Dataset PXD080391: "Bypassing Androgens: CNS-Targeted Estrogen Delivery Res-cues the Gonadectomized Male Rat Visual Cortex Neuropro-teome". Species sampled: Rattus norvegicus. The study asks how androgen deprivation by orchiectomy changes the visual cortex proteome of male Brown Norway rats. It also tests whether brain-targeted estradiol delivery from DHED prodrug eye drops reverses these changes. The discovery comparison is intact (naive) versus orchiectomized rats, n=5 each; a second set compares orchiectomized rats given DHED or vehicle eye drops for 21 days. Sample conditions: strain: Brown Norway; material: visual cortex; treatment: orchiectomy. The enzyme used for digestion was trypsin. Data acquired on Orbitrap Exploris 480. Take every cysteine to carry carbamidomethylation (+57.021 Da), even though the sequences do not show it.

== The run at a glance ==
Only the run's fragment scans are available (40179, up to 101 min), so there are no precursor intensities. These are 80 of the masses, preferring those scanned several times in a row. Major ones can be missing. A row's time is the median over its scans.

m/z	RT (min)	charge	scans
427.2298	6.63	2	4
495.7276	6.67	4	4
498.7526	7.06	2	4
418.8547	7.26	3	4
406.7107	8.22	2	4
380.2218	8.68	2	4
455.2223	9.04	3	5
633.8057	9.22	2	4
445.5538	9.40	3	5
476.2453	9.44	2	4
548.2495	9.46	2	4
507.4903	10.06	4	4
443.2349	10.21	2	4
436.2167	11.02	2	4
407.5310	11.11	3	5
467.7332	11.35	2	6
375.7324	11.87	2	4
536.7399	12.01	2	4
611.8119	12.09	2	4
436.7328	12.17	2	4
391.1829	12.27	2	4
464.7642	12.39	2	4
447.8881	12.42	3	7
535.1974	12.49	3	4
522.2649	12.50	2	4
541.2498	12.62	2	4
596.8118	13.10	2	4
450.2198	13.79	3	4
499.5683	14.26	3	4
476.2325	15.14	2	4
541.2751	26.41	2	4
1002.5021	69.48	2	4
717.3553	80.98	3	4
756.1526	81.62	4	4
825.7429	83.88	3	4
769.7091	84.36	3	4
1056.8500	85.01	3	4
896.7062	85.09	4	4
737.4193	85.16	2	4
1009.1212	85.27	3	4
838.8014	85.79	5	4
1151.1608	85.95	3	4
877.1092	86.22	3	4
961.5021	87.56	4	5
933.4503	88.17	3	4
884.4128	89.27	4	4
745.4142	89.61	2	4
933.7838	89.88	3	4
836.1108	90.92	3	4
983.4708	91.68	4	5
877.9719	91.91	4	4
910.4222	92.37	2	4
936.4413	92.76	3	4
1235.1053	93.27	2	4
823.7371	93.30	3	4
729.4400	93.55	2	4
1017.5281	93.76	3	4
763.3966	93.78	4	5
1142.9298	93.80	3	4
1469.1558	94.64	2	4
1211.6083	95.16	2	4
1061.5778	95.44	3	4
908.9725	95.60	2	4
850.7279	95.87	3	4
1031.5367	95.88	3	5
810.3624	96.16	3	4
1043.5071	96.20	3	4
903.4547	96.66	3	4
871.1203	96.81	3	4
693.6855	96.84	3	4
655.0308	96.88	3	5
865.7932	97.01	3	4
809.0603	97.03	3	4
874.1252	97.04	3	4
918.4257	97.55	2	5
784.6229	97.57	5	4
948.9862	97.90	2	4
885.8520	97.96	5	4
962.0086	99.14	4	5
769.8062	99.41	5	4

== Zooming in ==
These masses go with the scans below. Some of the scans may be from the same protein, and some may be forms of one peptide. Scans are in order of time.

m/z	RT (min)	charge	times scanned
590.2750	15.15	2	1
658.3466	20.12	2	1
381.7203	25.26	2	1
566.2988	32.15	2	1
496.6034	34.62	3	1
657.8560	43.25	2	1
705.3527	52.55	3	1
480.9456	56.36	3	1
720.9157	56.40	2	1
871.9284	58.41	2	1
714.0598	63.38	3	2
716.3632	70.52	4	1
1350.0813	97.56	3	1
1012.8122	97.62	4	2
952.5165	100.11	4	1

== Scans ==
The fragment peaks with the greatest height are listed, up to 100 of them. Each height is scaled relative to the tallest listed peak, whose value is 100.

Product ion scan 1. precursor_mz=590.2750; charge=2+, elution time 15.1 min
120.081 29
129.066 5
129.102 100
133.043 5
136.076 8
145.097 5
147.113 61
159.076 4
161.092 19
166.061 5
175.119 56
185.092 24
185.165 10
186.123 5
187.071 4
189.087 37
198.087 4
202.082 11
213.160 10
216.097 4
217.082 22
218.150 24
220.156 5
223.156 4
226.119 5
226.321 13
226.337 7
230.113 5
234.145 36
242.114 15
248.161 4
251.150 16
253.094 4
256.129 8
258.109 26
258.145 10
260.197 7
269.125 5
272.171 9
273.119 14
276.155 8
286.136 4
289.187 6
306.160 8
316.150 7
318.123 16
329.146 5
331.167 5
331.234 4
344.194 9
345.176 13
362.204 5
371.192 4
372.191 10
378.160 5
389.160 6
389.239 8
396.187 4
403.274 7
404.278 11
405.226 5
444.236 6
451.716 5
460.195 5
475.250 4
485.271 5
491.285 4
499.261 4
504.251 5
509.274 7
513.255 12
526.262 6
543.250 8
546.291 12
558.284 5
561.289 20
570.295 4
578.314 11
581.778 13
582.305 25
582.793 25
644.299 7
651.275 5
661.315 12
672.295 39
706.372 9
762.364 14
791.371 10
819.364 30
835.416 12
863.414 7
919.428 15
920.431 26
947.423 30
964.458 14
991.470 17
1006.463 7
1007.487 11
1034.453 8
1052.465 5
Peaks accounted for:
  147.113 y1
  218.150 y2
  289.187 y3
  475.250 y5
  546.291 y6
  661.315 y7
  762.364 y8
  863.414 y9
  920.431 y10
  991.470 y11
  189.087 b2
  129.102 y1-H2O
  451.716 y10-H2O²⁺
  242.114 b3-H2O
  161.092 a2
  230.113 internal TAG
  258.109 internal AGE
  329.146 internal AGEA
Top hit: STAGTTDAGEAAK (90%)
Source protein: MAP7 domain-containing protein 2 (Map7d2, D4A4L4)

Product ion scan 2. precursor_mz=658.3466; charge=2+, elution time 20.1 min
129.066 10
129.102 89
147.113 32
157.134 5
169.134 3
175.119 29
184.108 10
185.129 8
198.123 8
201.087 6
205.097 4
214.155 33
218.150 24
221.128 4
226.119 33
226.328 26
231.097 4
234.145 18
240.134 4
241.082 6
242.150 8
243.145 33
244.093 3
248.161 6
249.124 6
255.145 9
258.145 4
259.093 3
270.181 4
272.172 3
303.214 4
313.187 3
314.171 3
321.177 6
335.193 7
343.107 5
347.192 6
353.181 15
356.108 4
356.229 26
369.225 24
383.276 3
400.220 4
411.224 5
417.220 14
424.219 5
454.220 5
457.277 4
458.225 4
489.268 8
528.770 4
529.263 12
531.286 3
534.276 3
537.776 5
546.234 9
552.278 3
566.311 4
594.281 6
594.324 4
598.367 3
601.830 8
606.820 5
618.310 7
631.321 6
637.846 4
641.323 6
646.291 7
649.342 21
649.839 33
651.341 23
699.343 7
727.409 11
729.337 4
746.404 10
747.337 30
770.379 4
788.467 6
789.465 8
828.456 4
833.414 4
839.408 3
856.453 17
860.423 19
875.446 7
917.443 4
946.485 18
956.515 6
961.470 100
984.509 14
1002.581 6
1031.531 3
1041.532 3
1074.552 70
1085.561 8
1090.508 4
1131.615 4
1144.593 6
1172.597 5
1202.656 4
Peaks accounted for:
  147.113 y1
  218.150 y2
  347.192 y3
  489.268 y5
  618.310 y6
  746.404 y7
  875.446 y8
  946.485 y9
  1074.552 y10
  537.776 y10²⁺
  242.150 b2
  129.102 y1-H2O
  400.220 y4-H2O
  528.770 y10-H2O²⁺
  529.263 y10-NH3²⁺
  353.181 b3-NH3
  424.219 b4-NH3
  552.278 b5-H2O
  214.155 a2
  649.342 p-H2O²⁺
  649.839 p-NH3²⁺
  313.187 internal IQA
  458.225 internal AEKE
Top hit: QIQAEKEAAEAK (99%)
Source protein: MAP7 domain-containing protein 2 (Map7d2, D4A4L4)

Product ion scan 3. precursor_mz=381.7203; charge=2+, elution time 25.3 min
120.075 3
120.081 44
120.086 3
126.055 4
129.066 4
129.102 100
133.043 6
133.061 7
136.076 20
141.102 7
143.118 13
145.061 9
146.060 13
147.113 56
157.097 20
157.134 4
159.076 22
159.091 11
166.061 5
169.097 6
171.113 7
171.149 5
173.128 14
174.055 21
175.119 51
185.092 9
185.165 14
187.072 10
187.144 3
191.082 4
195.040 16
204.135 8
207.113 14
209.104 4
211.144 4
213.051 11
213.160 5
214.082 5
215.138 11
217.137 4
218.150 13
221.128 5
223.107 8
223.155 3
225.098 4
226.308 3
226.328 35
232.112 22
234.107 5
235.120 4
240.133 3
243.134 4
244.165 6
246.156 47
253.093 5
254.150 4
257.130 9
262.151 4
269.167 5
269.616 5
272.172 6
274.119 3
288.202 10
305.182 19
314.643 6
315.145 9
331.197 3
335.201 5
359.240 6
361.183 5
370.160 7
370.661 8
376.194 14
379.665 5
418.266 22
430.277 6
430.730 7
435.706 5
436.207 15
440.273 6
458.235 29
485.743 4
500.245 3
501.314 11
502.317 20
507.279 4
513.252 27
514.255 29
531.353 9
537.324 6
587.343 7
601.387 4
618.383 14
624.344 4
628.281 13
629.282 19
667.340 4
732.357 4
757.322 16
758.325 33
Peaks accounted for:
  147.113 y1
  218.150 y2
  305.182 y3
  418.266 y4
  531.353 y5
  618.383 y6
  145.061 b2
  129.102 y1-H2O
  214.082 b3-H2O
Top hit: GSSLLSAK (90%)
Source protein: MAP7 domain-containing protein 2 (Map7d2, D4A4L4)
Probably co-isolated: LGVIEDHSNR (3+), giving b2 171.113, y1 175.119, y3 376.194, y4 513.252, y5 628.281, y6 757.322

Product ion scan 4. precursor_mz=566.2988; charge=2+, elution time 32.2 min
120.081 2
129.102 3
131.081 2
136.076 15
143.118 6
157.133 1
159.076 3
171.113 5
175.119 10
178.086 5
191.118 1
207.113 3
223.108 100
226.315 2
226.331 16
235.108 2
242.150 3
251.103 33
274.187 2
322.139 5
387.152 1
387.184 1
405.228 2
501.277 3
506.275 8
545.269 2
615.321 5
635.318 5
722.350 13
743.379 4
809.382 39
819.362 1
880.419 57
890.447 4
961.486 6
Peaks accounted for:
  175.119 y1
  501.277 y4
  615.321 y5
  743.379 y6
  890.447 y7
  961.486 y8
  171.113 b2
  242.150 b3
  143.118 a2
  120.081 imm. F
Top hit: AVAFQNPQTR (90%)
Source protein: Cytochrome b-c1 complex subunit 2, mitochondrial (Uqcrc2, P32551)
Probably co-isolated: SYASSETMVR (2+), giving b2 251.103, y2 274.187, b3 322.139, y3 405.228, y4 506.275, y5 635.318, y6 722.350, y7 809.382, y8 880.419

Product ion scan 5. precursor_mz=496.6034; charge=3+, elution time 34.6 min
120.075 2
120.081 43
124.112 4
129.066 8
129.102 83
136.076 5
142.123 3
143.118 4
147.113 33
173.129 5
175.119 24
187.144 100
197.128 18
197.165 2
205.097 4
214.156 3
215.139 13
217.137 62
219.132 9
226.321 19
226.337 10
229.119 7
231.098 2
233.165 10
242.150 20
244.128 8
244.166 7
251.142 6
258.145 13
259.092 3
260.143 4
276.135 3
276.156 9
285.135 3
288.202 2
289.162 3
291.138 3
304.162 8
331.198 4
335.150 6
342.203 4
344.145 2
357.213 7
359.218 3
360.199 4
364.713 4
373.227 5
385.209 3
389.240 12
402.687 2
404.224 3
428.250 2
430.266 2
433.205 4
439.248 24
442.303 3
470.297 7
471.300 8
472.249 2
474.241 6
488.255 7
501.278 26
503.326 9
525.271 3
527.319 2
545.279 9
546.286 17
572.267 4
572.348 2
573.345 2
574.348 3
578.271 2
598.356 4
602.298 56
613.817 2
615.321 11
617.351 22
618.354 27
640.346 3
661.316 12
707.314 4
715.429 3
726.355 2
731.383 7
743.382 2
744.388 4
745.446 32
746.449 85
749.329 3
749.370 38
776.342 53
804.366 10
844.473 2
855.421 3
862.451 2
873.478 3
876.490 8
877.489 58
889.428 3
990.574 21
Relative to scan 4, the neutral mass is about 356.21 Da heavier. The peaks in common include that scan's y1, y4, y5 and y6. Moved by the same mass: that scan's b2 to 527.319 (b5 here), b3 to 598.356 (b6 here).
Peaks accounted for:
  175.119 y1
  404.224 y3
  501.278 y4
  251.142 y4²⁺
  615.321 y5
  743.382 y6
  229.119 b2
  357.213 b3
  428.250 b4
  527.319 b5
  598.356 b6
  873.478 b8
  726.355 y6-NH3
  120.081 imm. F
Top hit: IDKAVAFQNPQTR (90%)
Source protein: Cytochrome b-c1 complex subunit 2, mitochondrial (Uqcrc2, P32551)
Probably co-isolated: GALFGANANR (2+), giving b2 129.066, b3 242.150, y2 289.162, y3 360.199, y4 474.241, y5 545.279, y6 602.298, y7 749.370, y8 862.451

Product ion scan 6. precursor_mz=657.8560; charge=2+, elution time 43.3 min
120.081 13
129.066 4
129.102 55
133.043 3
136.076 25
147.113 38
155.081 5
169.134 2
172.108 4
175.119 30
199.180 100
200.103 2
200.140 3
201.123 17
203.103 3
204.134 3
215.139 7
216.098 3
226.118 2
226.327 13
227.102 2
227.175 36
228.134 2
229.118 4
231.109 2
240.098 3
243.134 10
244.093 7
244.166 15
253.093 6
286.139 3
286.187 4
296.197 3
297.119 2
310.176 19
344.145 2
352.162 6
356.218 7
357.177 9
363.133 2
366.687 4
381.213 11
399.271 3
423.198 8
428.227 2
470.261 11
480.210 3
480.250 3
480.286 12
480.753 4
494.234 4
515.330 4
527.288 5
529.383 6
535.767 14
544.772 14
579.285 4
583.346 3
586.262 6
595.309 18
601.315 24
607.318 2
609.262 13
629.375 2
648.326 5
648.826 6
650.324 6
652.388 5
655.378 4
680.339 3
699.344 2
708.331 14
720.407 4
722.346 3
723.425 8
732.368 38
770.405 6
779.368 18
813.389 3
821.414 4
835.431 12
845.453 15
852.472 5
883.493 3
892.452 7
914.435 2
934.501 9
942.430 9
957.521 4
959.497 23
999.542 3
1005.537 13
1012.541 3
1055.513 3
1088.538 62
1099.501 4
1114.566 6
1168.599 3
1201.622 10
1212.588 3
Peaks accounted for:
  147.113 y1
  310.176 y2
  381.213 y3
  480.286 y4
  595.309 y5
  732.368 y6
  366.687 y6²⁺
  845.453 y7
  959.497 y8
  480.250 y8²⁺
  1088.538 y9
  544.772 y9²⁺
  1201.622 y10
  601.315 y10²⁺
  227.175 b2
  356.218 b3
  470.261 b4
  583.346 b5
  720.407 b6
  835.431 b7
  934.501 b8
  1005.537 b9
  1168.599 b10
  129.102 y1-H2O
  535.767 y9-H2O²⁺
  199.180 a2
  200.140 internal NL-CO
  215.139 internal IE-CO
  216.098 internal EN-CO
  228.134 internal NL
  243.134 internal IE
  244.093 internal EN
  253.093 internal HD
  286.139 internal DVA
  352.162 internal HDV
  357.177 internal IEN
  423.198 internal HDVA
  494.234 internal ENLH
  136.076 imm. Y
Top hit: IIENLHDVAYK (99%)
Source protein: Cytochrome b-c1 complex subunit 2, mitochondrial (Uqcrc2, P32551)

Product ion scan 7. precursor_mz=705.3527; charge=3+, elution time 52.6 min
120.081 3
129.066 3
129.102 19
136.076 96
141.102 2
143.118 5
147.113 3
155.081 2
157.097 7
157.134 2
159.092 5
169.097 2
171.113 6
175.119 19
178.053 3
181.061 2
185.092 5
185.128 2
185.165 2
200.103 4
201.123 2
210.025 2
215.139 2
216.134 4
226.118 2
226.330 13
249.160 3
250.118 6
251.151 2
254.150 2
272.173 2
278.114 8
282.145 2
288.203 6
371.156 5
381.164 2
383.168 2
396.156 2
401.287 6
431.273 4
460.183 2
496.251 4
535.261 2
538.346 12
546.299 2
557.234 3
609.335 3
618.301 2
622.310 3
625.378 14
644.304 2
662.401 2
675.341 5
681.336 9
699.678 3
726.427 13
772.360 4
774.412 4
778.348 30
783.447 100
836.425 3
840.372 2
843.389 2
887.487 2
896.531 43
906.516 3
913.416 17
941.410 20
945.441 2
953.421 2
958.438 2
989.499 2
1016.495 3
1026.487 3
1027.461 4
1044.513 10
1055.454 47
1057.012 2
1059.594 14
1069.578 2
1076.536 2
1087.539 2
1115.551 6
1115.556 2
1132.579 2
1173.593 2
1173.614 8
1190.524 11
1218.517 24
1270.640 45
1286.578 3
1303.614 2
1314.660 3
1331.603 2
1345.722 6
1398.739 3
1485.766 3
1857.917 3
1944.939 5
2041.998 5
Peaks accounted for:
  175.119 y1
  288.203 y2
  401.287 y3
  538.346 y4
  625.378 y5
  726.427 y6
  783.447 y7
  896.531 y8
  1059.594 y9
  129.066 b2
  535.261 b5
  778.348 b7
  941.410 b8
  1055.454 b9
  1218.517 b10
  1331.603 b11
  381.164 b7-NH3²⁺
  913.416 a8
  1027.461 a9
  1190.524 a10
  1303.614 a11
  699.678 p-NH3³⁺
  143.118 internal LG-CO
  171.113 internal LG
  250.118 internal NY-CO
  251.151 internal HL
  278.114 internal NY
  383.168 internal GTSH
  136.076 imm. Y
Top hit: AGSRYENYNYLGTSHLLR (99%)
Source protein: Cytochrome b-c1 complex subunit 2, mitochondrial (Uqcrc2, P32551)
Probably co-isolated: VGSSMRPSLEAQAVAPSGEWSKPPSGSAVEDQKR (5+), giving b2 157.097, y3 431.273, y4 546.299, b6 618.301, y5 675.341, y6 774.412, y9 989.499, b10 1044.513, y10 1076.536, b11 1115.551, y11 1173.593, y12 1270.640, y13 1398.739, y14 1485.766, y17 1857.917, y18 1944.939, y19 2041.998

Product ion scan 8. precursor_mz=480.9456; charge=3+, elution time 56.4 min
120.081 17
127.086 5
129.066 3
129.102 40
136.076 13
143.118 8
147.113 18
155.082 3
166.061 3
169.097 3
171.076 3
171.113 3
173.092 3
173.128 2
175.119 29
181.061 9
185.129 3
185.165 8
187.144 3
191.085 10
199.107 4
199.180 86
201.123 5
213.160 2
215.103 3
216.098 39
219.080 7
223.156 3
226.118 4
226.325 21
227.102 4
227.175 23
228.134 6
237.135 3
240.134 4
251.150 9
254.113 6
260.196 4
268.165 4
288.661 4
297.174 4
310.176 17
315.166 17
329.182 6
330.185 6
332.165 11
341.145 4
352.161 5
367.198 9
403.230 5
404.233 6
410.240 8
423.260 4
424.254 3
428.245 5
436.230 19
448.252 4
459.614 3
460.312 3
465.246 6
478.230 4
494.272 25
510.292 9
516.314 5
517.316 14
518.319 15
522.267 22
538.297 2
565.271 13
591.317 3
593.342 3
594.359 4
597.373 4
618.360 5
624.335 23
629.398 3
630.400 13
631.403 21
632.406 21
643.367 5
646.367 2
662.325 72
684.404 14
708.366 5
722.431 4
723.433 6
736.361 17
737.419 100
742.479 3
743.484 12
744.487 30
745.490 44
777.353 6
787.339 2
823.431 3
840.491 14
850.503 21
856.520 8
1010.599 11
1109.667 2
Peaks accounted for:
  147.113 y1
  260.196 y2
  187.144 y3²⁺
  460.312 y4
  597.373 y5
  684.404 y6
  840.491 y8
  1010.599 y10
  1109.667 y11
  219.080 b2
  332.165 b3
  591.317 b12²⁺
  129.102 y1-H2O
  155.082 b2-CH4SO
  268.165 b3-CH4SO
  424.254 b5-CH4SO
  594.359 b7-CH4SO
  191.085 a2
  459.614 p-CH4SO³⁺
Top hit: M(+15.99)ALVGLGVSHSILK (90%)
Source protein: Cytochrome b-c1 complex subunit 2, mitochondrial (Uqcrc2, P32551)

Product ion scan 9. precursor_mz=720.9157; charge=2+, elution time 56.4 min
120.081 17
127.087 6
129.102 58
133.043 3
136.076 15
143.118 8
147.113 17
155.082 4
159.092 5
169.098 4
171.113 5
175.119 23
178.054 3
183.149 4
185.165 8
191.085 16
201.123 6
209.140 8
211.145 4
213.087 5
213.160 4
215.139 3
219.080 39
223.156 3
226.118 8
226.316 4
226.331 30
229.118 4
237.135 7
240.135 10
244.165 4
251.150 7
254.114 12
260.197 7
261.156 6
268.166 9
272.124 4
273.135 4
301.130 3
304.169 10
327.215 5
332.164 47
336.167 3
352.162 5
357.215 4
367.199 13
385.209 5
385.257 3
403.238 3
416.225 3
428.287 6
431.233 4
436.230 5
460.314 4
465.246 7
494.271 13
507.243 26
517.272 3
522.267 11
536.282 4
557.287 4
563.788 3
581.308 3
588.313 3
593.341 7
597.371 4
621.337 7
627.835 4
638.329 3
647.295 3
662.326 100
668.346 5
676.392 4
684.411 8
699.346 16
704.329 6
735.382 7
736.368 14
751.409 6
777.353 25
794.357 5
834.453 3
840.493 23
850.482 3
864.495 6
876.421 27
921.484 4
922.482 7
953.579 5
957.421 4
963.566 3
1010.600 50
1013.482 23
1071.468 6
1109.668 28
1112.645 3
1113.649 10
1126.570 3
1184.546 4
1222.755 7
Same neutral mass as scan 8, at another charge and at about the same time. Shared peaks include that scan's y1, y2, y4, y5, y6, y8, y10 and y11.
Peaks accounted for:
  147.113 y1
  260.197 y2
  460.314 y4
  597.371 y5
  684.411 y6
  840.493 y8
  953.579 y9
  1010.600 y10
  1109.668 y11
  1222.755 y12
  219.080 b2
  332.164 b3
  431.233 b4
  129.102 y1-H2O
  155.082 b2-CH4SO
  268.166 b3-CH4SO
  191.085 a2
  304.169 a3
  403.238 a4
  357.215 internal LGVS
Top hit: M(+15.99)ALVGLGVSHSILK (99%)
Source protein: Cytochrome b-c1 complex subunit 2, mitochondrial (Uqcrc2, P32551)

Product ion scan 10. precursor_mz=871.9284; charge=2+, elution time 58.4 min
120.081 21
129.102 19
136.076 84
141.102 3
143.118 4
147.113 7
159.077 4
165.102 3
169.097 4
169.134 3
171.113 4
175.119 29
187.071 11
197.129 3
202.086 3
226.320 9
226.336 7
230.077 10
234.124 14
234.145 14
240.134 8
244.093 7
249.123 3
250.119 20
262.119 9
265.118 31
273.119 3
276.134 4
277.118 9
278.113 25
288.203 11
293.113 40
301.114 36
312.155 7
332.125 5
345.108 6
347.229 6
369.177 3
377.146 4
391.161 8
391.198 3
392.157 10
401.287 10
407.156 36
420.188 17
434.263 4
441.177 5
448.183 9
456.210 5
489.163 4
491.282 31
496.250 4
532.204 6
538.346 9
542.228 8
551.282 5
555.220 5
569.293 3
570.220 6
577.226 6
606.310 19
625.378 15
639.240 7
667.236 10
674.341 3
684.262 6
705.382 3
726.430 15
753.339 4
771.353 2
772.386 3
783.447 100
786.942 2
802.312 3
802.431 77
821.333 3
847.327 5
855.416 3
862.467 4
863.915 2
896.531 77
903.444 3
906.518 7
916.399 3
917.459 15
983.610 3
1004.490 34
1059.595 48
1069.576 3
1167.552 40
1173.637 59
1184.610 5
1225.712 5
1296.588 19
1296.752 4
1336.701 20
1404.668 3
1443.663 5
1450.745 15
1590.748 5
Compared with scan 7, the neutral mass is about 371.19 Da lighter. The peaks in common include scan 7's y2, y3, y4, y5, y6, y7, y8 and y9. Shifted by that mass: scan 7's b7 to 407.156 (b3 here), b8 to 570.220 (b4 here), b9 to 684.262 (b5 here), b10 to 847.327 (b6 here).
Peaks accounted for:
  175.119 y1
  288.203 y2
  401.287 y3
  538.346 y4
  625.378 y5
  726.430 y6
  783.447 y7
  896.531 y8
  1059.595 y9
  1173.637 y10
  1336.701 y11
  1450.745 y12
  293.113 b2
  407.156 b3
  570.220 b4
  684.262 b5
  847.327 b6
  667.236 b5-NH3
  265.118 a2
  542.228 a4
  143.118 internal LG-CO
  159.077 internal GT
  171.113 internal LG
  244.093 internal EN
  250.119 internal NY-CO
  278.113 internal NY
  391.198 internal NYL
  392.157 internal NYN
  441.177 internal YNY
  555.220 internal NYNY
  136.076 imm. Y
Top hit: YENYNYLGTSHLLR (99%)
Source protein: Cytochrome b-c1 complex subunit 2, mitochondrial (Uqcrc2, P32551)
Probably co-isolated: ADNFEYSDPVDGSISK (2+), giving y1 147.113, b2 187.071, y2 234.145, b3 301.114, y3 347.229, y4 434.263, b4 448.183, y5 491.282, b5 577.226, y6 606.310, y7 705.382, y8 802.431, y9 917.459, y10 1004.490, y11 1167.552, y12 1296.588, y13 1443.663

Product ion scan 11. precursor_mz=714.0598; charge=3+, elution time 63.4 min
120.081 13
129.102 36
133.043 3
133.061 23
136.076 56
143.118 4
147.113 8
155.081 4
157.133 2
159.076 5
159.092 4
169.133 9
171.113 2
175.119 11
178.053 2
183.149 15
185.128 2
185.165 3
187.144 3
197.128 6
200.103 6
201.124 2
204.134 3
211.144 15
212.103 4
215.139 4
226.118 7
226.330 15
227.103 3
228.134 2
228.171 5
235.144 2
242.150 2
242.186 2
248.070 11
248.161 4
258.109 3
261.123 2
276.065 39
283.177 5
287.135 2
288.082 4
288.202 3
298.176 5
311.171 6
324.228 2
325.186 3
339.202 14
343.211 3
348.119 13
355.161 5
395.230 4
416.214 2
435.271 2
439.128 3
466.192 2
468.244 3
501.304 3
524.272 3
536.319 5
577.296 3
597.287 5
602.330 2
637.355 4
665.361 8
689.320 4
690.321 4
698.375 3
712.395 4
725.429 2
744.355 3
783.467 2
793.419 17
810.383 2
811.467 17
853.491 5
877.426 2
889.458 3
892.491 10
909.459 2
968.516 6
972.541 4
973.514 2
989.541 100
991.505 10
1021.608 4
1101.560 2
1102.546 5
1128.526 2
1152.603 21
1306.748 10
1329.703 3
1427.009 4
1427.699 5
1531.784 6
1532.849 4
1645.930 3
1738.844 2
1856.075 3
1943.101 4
Peaks accounted for:
  147.113 y1
  248.161 y2
  395.230 y3
  524.272 y4
  637.355 y5
  991.505 y8
  1329.703 y11
  665.361 y11²⁺
  242.186 b2
  501.304 b5
  712.395 b8
  811.467 b9
  1021.608 b11
  129.102 y1-H2O
  877.426 y7-NH3
  1101.560 y9-H2O
  1102.546 y9-NH3
  242.150 b5-H2O²⁺
  783.467 a9
  120.081 imm. F
Top hit: LKTSAPGGVPLQPQELEFTK (90%)
Source protein: Cytochrome b-c1 complex subunit 2, mitochondrial (Uqcrc2, P32551)
Probably co-isolated: DCYPVQETFIR (2+), giving y1 175.119, b2 276.065, y2 288.202, y3 435.271, b3 439.128, y4 536.319, y6 793.419, y7 892.491, y8 989.541, y9 1152.603

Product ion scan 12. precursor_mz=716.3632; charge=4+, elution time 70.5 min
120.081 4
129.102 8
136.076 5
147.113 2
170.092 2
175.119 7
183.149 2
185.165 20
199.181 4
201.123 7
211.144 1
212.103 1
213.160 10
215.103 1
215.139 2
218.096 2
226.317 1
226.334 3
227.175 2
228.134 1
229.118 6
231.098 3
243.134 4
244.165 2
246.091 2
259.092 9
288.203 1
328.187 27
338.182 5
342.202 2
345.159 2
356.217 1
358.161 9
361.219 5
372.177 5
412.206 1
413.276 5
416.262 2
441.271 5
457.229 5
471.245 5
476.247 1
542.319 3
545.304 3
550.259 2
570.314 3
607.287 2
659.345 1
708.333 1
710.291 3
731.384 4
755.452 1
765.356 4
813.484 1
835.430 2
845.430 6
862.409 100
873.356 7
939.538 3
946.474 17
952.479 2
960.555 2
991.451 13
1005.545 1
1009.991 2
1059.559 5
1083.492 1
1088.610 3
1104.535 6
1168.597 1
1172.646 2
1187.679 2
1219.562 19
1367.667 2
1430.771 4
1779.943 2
Compared with scan 6, the neutral mass is about 1547.73 Da heavier. Recurring here: scan 6's b2, b3, b7, b9 and b10.
Peaks accounted for:
  175.119 y1
  338.182 y2
  550.259 y4
  710.291 y5
  873.356 y6
  1083.492 y8
  227.175 b2
  356.217 b3
  835.430 b7
  1005.545 b9
  1168.597 b10
  1779.943 b16
  199.181 a2
  136.076 imm. Y
Top hit: IIENLHDVAYKNALANPLYCPDYR (90%)
Source protein: Cytochrome b-c1 complex subunit 2, mitochondrial (Uqcrc2, P32551)

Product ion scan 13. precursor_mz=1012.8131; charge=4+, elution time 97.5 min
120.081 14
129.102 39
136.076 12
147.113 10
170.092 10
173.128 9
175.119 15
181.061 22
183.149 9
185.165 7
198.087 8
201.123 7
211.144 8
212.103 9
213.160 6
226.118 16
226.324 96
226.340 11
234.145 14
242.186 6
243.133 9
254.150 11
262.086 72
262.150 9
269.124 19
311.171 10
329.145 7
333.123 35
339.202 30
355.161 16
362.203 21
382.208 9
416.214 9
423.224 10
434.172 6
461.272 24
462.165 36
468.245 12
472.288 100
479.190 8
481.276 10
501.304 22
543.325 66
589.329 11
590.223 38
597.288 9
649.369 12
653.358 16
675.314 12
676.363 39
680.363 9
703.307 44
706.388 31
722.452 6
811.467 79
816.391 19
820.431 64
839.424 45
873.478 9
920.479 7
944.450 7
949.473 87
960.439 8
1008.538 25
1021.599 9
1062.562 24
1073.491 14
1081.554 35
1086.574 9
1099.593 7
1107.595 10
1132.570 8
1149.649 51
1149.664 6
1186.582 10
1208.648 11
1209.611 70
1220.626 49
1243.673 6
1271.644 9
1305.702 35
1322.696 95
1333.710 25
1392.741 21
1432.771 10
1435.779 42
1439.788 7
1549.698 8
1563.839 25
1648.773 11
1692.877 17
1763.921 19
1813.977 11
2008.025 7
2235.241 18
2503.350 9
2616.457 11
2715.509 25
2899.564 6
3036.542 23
Compared with scan 11, the neutral mass is about 1908.07 Da heavier. Shared peaks include scan 11's b2, b5, b9 and b11. Shifted by that mass: scan 11's y8 to 2899.564 (y26 here).
Peaks accounted for:
  175.119 y1
  262.150 y2
  472.288 y4
  543.325 y5
  706.388 y6
  820.431 y7
  949.473 y8
  1062.562 y9
  1220.626 y11
  1333.710 y12
  1432.771 y13
  1813.977 y17
  2899.564 y26
  242.186 b2
  501.304 b5
  811.467 b9
  1021.599 b11
  1149.664 b12
  873.478 b17²⁺
  2235.241 b21
  2503.350 b24
  2616.457 b25
  2715.509 b26
  1132.570 y10-NH3
  1392.741 y25-H2O²⁺
  1243.673 b24-NH3²⁺
  212.103 internal PGG
  226.118 internal APG
  254.150 internal GVP
  269.124 internal PNG
  311.171 internal PGGV
  339.202 internal PLQ
  355.161 internal PQE
  382.208 internal LPNG
  468.245 internal PQEL
  481.276 internal PNGLV
  597.288 internal PQELE
  120.081 imm. F
  136.076 imm. Y
Top hit: LKTSAPGGVPLQPQELEFTKLPNGLVIASLENYAPLSR (99%)
Source protein: Cytochrome b-c1 complex subunit 2, mitochondrial (Uqcrc2, P32551)
Probably co-isolated: NM(+15.99)AEQIIQEIYSQVQSK (2+), giving y1 147.113, y2 234.145, b2 262.086, b3 333.123, y3 362.203, y4 461.272, b4 462.165, y5 589.329, b5 590.223, y6 676.363, b6 703.307, b7 816.391, y7 839.424, b8 944.450, b9 1073.491, y9 1081.554, b10 1186.582, y10 1209.611, y11 1322.696, y12 1435.779, y13 1563.839, y14 1692.877, y15 1763.921

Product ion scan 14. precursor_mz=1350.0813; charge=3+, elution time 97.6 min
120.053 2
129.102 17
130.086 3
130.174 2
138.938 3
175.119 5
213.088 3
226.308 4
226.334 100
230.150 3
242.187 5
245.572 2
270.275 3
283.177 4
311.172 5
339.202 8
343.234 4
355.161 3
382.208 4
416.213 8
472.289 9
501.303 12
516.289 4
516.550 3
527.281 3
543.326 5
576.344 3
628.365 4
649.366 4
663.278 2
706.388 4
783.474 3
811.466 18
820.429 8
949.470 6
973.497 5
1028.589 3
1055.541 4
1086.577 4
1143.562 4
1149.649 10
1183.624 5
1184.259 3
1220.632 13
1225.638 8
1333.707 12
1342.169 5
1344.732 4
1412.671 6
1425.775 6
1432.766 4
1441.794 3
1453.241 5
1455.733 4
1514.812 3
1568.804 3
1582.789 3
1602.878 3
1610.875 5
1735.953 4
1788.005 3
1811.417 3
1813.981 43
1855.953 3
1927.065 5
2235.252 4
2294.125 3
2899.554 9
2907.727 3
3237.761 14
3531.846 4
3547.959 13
Same neutral mass as scan 13, at another charge and at about the same time. Shared peaks include that scan's y6, y7, y8, y11, y12, y13, y17 and y26.
Peaks accounted for:
  175.119 y1
  472.289 y4
  543.326 y5
  706.388 y6
  820.429 y7
  949.470 y8
  1220.632 y11
  1333.707 y12
  1432.766 y13
  1602.878 y15
  1813.981 y17
  1927.065 y18
  2899.554 y26
  3237.761 y29
  3547.959 y33
  242.187 b2
  343.234 b3
  501.303 b5
  811.466 b9
  1149.649 b12
  2235.252 b21
  1610.875 y29-NH3²⁺
  1441.794 b28-NH3²⁺
  783.474 a9
  230.150 internal KT
  311.172 internal PGGV
  339.202 internal PLQ
  355.161 internal PQE
  382.208 internal LPNG
Top hit: LKTSAPGGVPLQPQELEFTKLPNGLVIASLENYAPLSR (90%)
Source protein: Cytochrome b-c1 complex subunit 2, mitochondrial (Uqcrc2, P32551)

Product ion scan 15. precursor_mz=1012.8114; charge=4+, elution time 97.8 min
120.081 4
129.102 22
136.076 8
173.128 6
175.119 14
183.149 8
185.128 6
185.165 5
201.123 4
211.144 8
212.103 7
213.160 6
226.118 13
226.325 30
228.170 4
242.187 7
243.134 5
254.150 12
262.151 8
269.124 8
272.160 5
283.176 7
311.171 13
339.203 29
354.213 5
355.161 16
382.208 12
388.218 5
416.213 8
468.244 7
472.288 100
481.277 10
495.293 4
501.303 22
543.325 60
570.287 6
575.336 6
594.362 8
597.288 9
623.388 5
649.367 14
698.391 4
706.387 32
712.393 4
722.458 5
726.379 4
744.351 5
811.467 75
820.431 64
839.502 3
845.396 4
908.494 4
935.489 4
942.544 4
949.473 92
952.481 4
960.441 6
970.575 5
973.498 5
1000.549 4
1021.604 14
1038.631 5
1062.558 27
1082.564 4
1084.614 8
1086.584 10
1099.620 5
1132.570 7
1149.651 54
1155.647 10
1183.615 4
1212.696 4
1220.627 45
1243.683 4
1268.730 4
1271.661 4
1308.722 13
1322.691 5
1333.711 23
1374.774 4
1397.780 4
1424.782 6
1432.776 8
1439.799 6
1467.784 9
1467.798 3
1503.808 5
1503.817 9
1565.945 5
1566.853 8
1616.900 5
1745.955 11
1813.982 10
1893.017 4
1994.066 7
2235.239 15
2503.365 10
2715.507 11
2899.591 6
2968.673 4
Same neutral mass as scan 14, in a different charge state and at about the same time. The peaks in common include that scan's y5, y6, y7, y8, y11, y12, y13 and y17.
Peaks accounted for:
  175.119 y1
  262.151 y2
  472.288 y4
  543.325 y5
  706.387 y6
  820.431 y7
  949.473 y8
  1062.558 y9
  1220.627 y11
  1333.711 y12
  1432.776 y13
  1813.982 y17
  242.187 b2
  501.303 b5
  712.393 b8
  811.467 b9
  1021.604 b11
  575.336 b12²⁺
  1374.774 b14
  1503.817 b15
  1616.900 b16
  1745.955 b17
  1893.017 b18
  1994.066 b19
  2235.239 b21
  2503.365 b24
  1308.722 b25²⁺
  2715.507 b26
  1132.570 y10-NH3
  2968.673 b29-H2O
  173.128 internal SL-CO
  183.149 internal PL-CO
  185.128 internal IA
  185.165 internal LV-CO
  201.123 internal SL
  211.144 internal PL
  212.103 internal PN
  213.160 internal LV
  226.118 internal QP
  243.134 internal EL
  254.150 internal GVP
  269.124 internal PNG
  272.160 internal IAS
  311.171 internal PGGV
  339.203 internal PLQ
  355.161 internal PQE
  382.208 internal LPNG
  388.218 internal KTSA
  468.244 internal PQEL
  481.277 internal PNGLV
  594.362 internal PNGLVI
  597.288 internal PQELE
  744.351 internal PQELEF
  120.081 imm. F
  136.076 imm. Y
Top hit: LKTSAPGGVPLQPQELEFTKLPNGLVIASLENYAPLSR (99%)
Source protein: Cytochrome b-c1 complex subunit 2, mitochondrial (Uqcrc2, P32551)

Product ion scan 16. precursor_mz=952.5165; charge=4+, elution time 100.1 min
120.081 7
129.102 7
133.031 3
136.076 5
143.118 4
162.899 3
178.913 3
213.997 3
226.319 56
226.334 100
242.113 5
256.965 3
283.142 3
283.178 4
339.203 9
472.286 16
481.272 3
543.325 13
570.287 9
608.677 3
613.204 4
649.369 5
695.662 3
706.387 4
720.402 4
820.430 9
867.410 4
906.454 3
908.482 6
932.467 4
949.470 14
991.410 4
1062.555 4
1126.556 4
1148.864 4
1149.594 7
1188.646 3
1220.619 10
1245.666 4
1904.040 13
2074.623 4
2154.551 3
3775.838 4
Relative to scan 15, the neutral mass is about 241.18 Da lighter. Shared peaks include scan 15's y4, y5, y6, y7, y8, y9 and y11. Moved by the same mass: scan 15's b9 to 570.287 (b7 here).
Peaks accounted for:
  472.286 y4
  543.325 y5
  706.387 y6
  820.430 y7
  949.470 y8
  1062.555 y9
  1149.594 y10
  1220.619 y11
  570.287 b7
  908.482 b10
  242.113 b3-H2O
  283.142 internal APGG
  339.203 internal PLQ
  120.081 imm. F
  136.076 imm. Y
Top hit: TSAPGGVPLQPQELEFTKLPNGLVIASLENYAPLSR (90%)
Source protein: Cytochrome b-c1 complex subunit 2, mitochondrial (Uqcrc2, P32551)

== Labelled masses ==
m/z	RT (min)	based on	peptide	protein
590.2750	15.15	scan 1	STAGTTDAGEAAK	Map7d2
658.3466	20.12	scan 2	QIQAEKEAAEAK	Map7d2
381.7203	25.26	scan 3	GSSLLSAK	Map7d2
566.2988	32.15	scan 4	AVAFQNPQTR	Uqcrc2
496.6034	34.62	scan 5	IDKAVAFQNPQTR	Uqcrc2
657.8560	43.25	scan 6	IIENLHDVAYK	Uqcrc2
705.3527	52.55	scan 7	AGSRYENYNYLGTSHLLR	Uqcrc2
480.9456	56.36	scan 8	M(+15.99)ALVGLGVSHSILK	Uqcrc2
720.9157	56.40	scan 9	M(+15.99)ALVGLGVSHSILK	Uqcrc2
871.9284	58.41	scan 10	YENYNYLGTSHLLR	Uqcrc2
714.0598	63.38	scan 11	LKTSAPGGVPLQPQELEFTK	Uqcrc2
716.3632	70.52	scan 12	IIENLHDVAYKNALANPLYCPDYR	Uqcrc2
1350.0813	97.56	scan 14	LKTSAPGGVPLQPQELEFTKLPNGLVIASLENYAPLSR	Uqcrc2
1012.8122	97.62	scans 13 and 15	LKTSAPGGVPLQPQELEFTKLPNGLVIASLENYAPLSR	Uqcrc2
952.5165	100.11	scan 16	TSAPGGVPLQPQELEFTKLPNGLVIASLENYAPLSR	Uqcrc2

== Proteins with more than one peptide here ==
- Scans 1, 2 and 3: 3 peptides of MAP7 domain-containing protein 2 (Map7d2, D4A4L4). These scans cover residues 23-30, 423-435 and 534-545 of its 763 residues.
- Scans 4, 5, 6, 7, 8, 9, 10, 11, 12, 13, 14, 15 and 16: 10 peptides of Cytochrome b-c1 complex subunit 2, mitochondrial (Uqcrc2, P32551). These scans cover residues 22-59, 66-83, 159-195 and 217-230 of its 452 residues.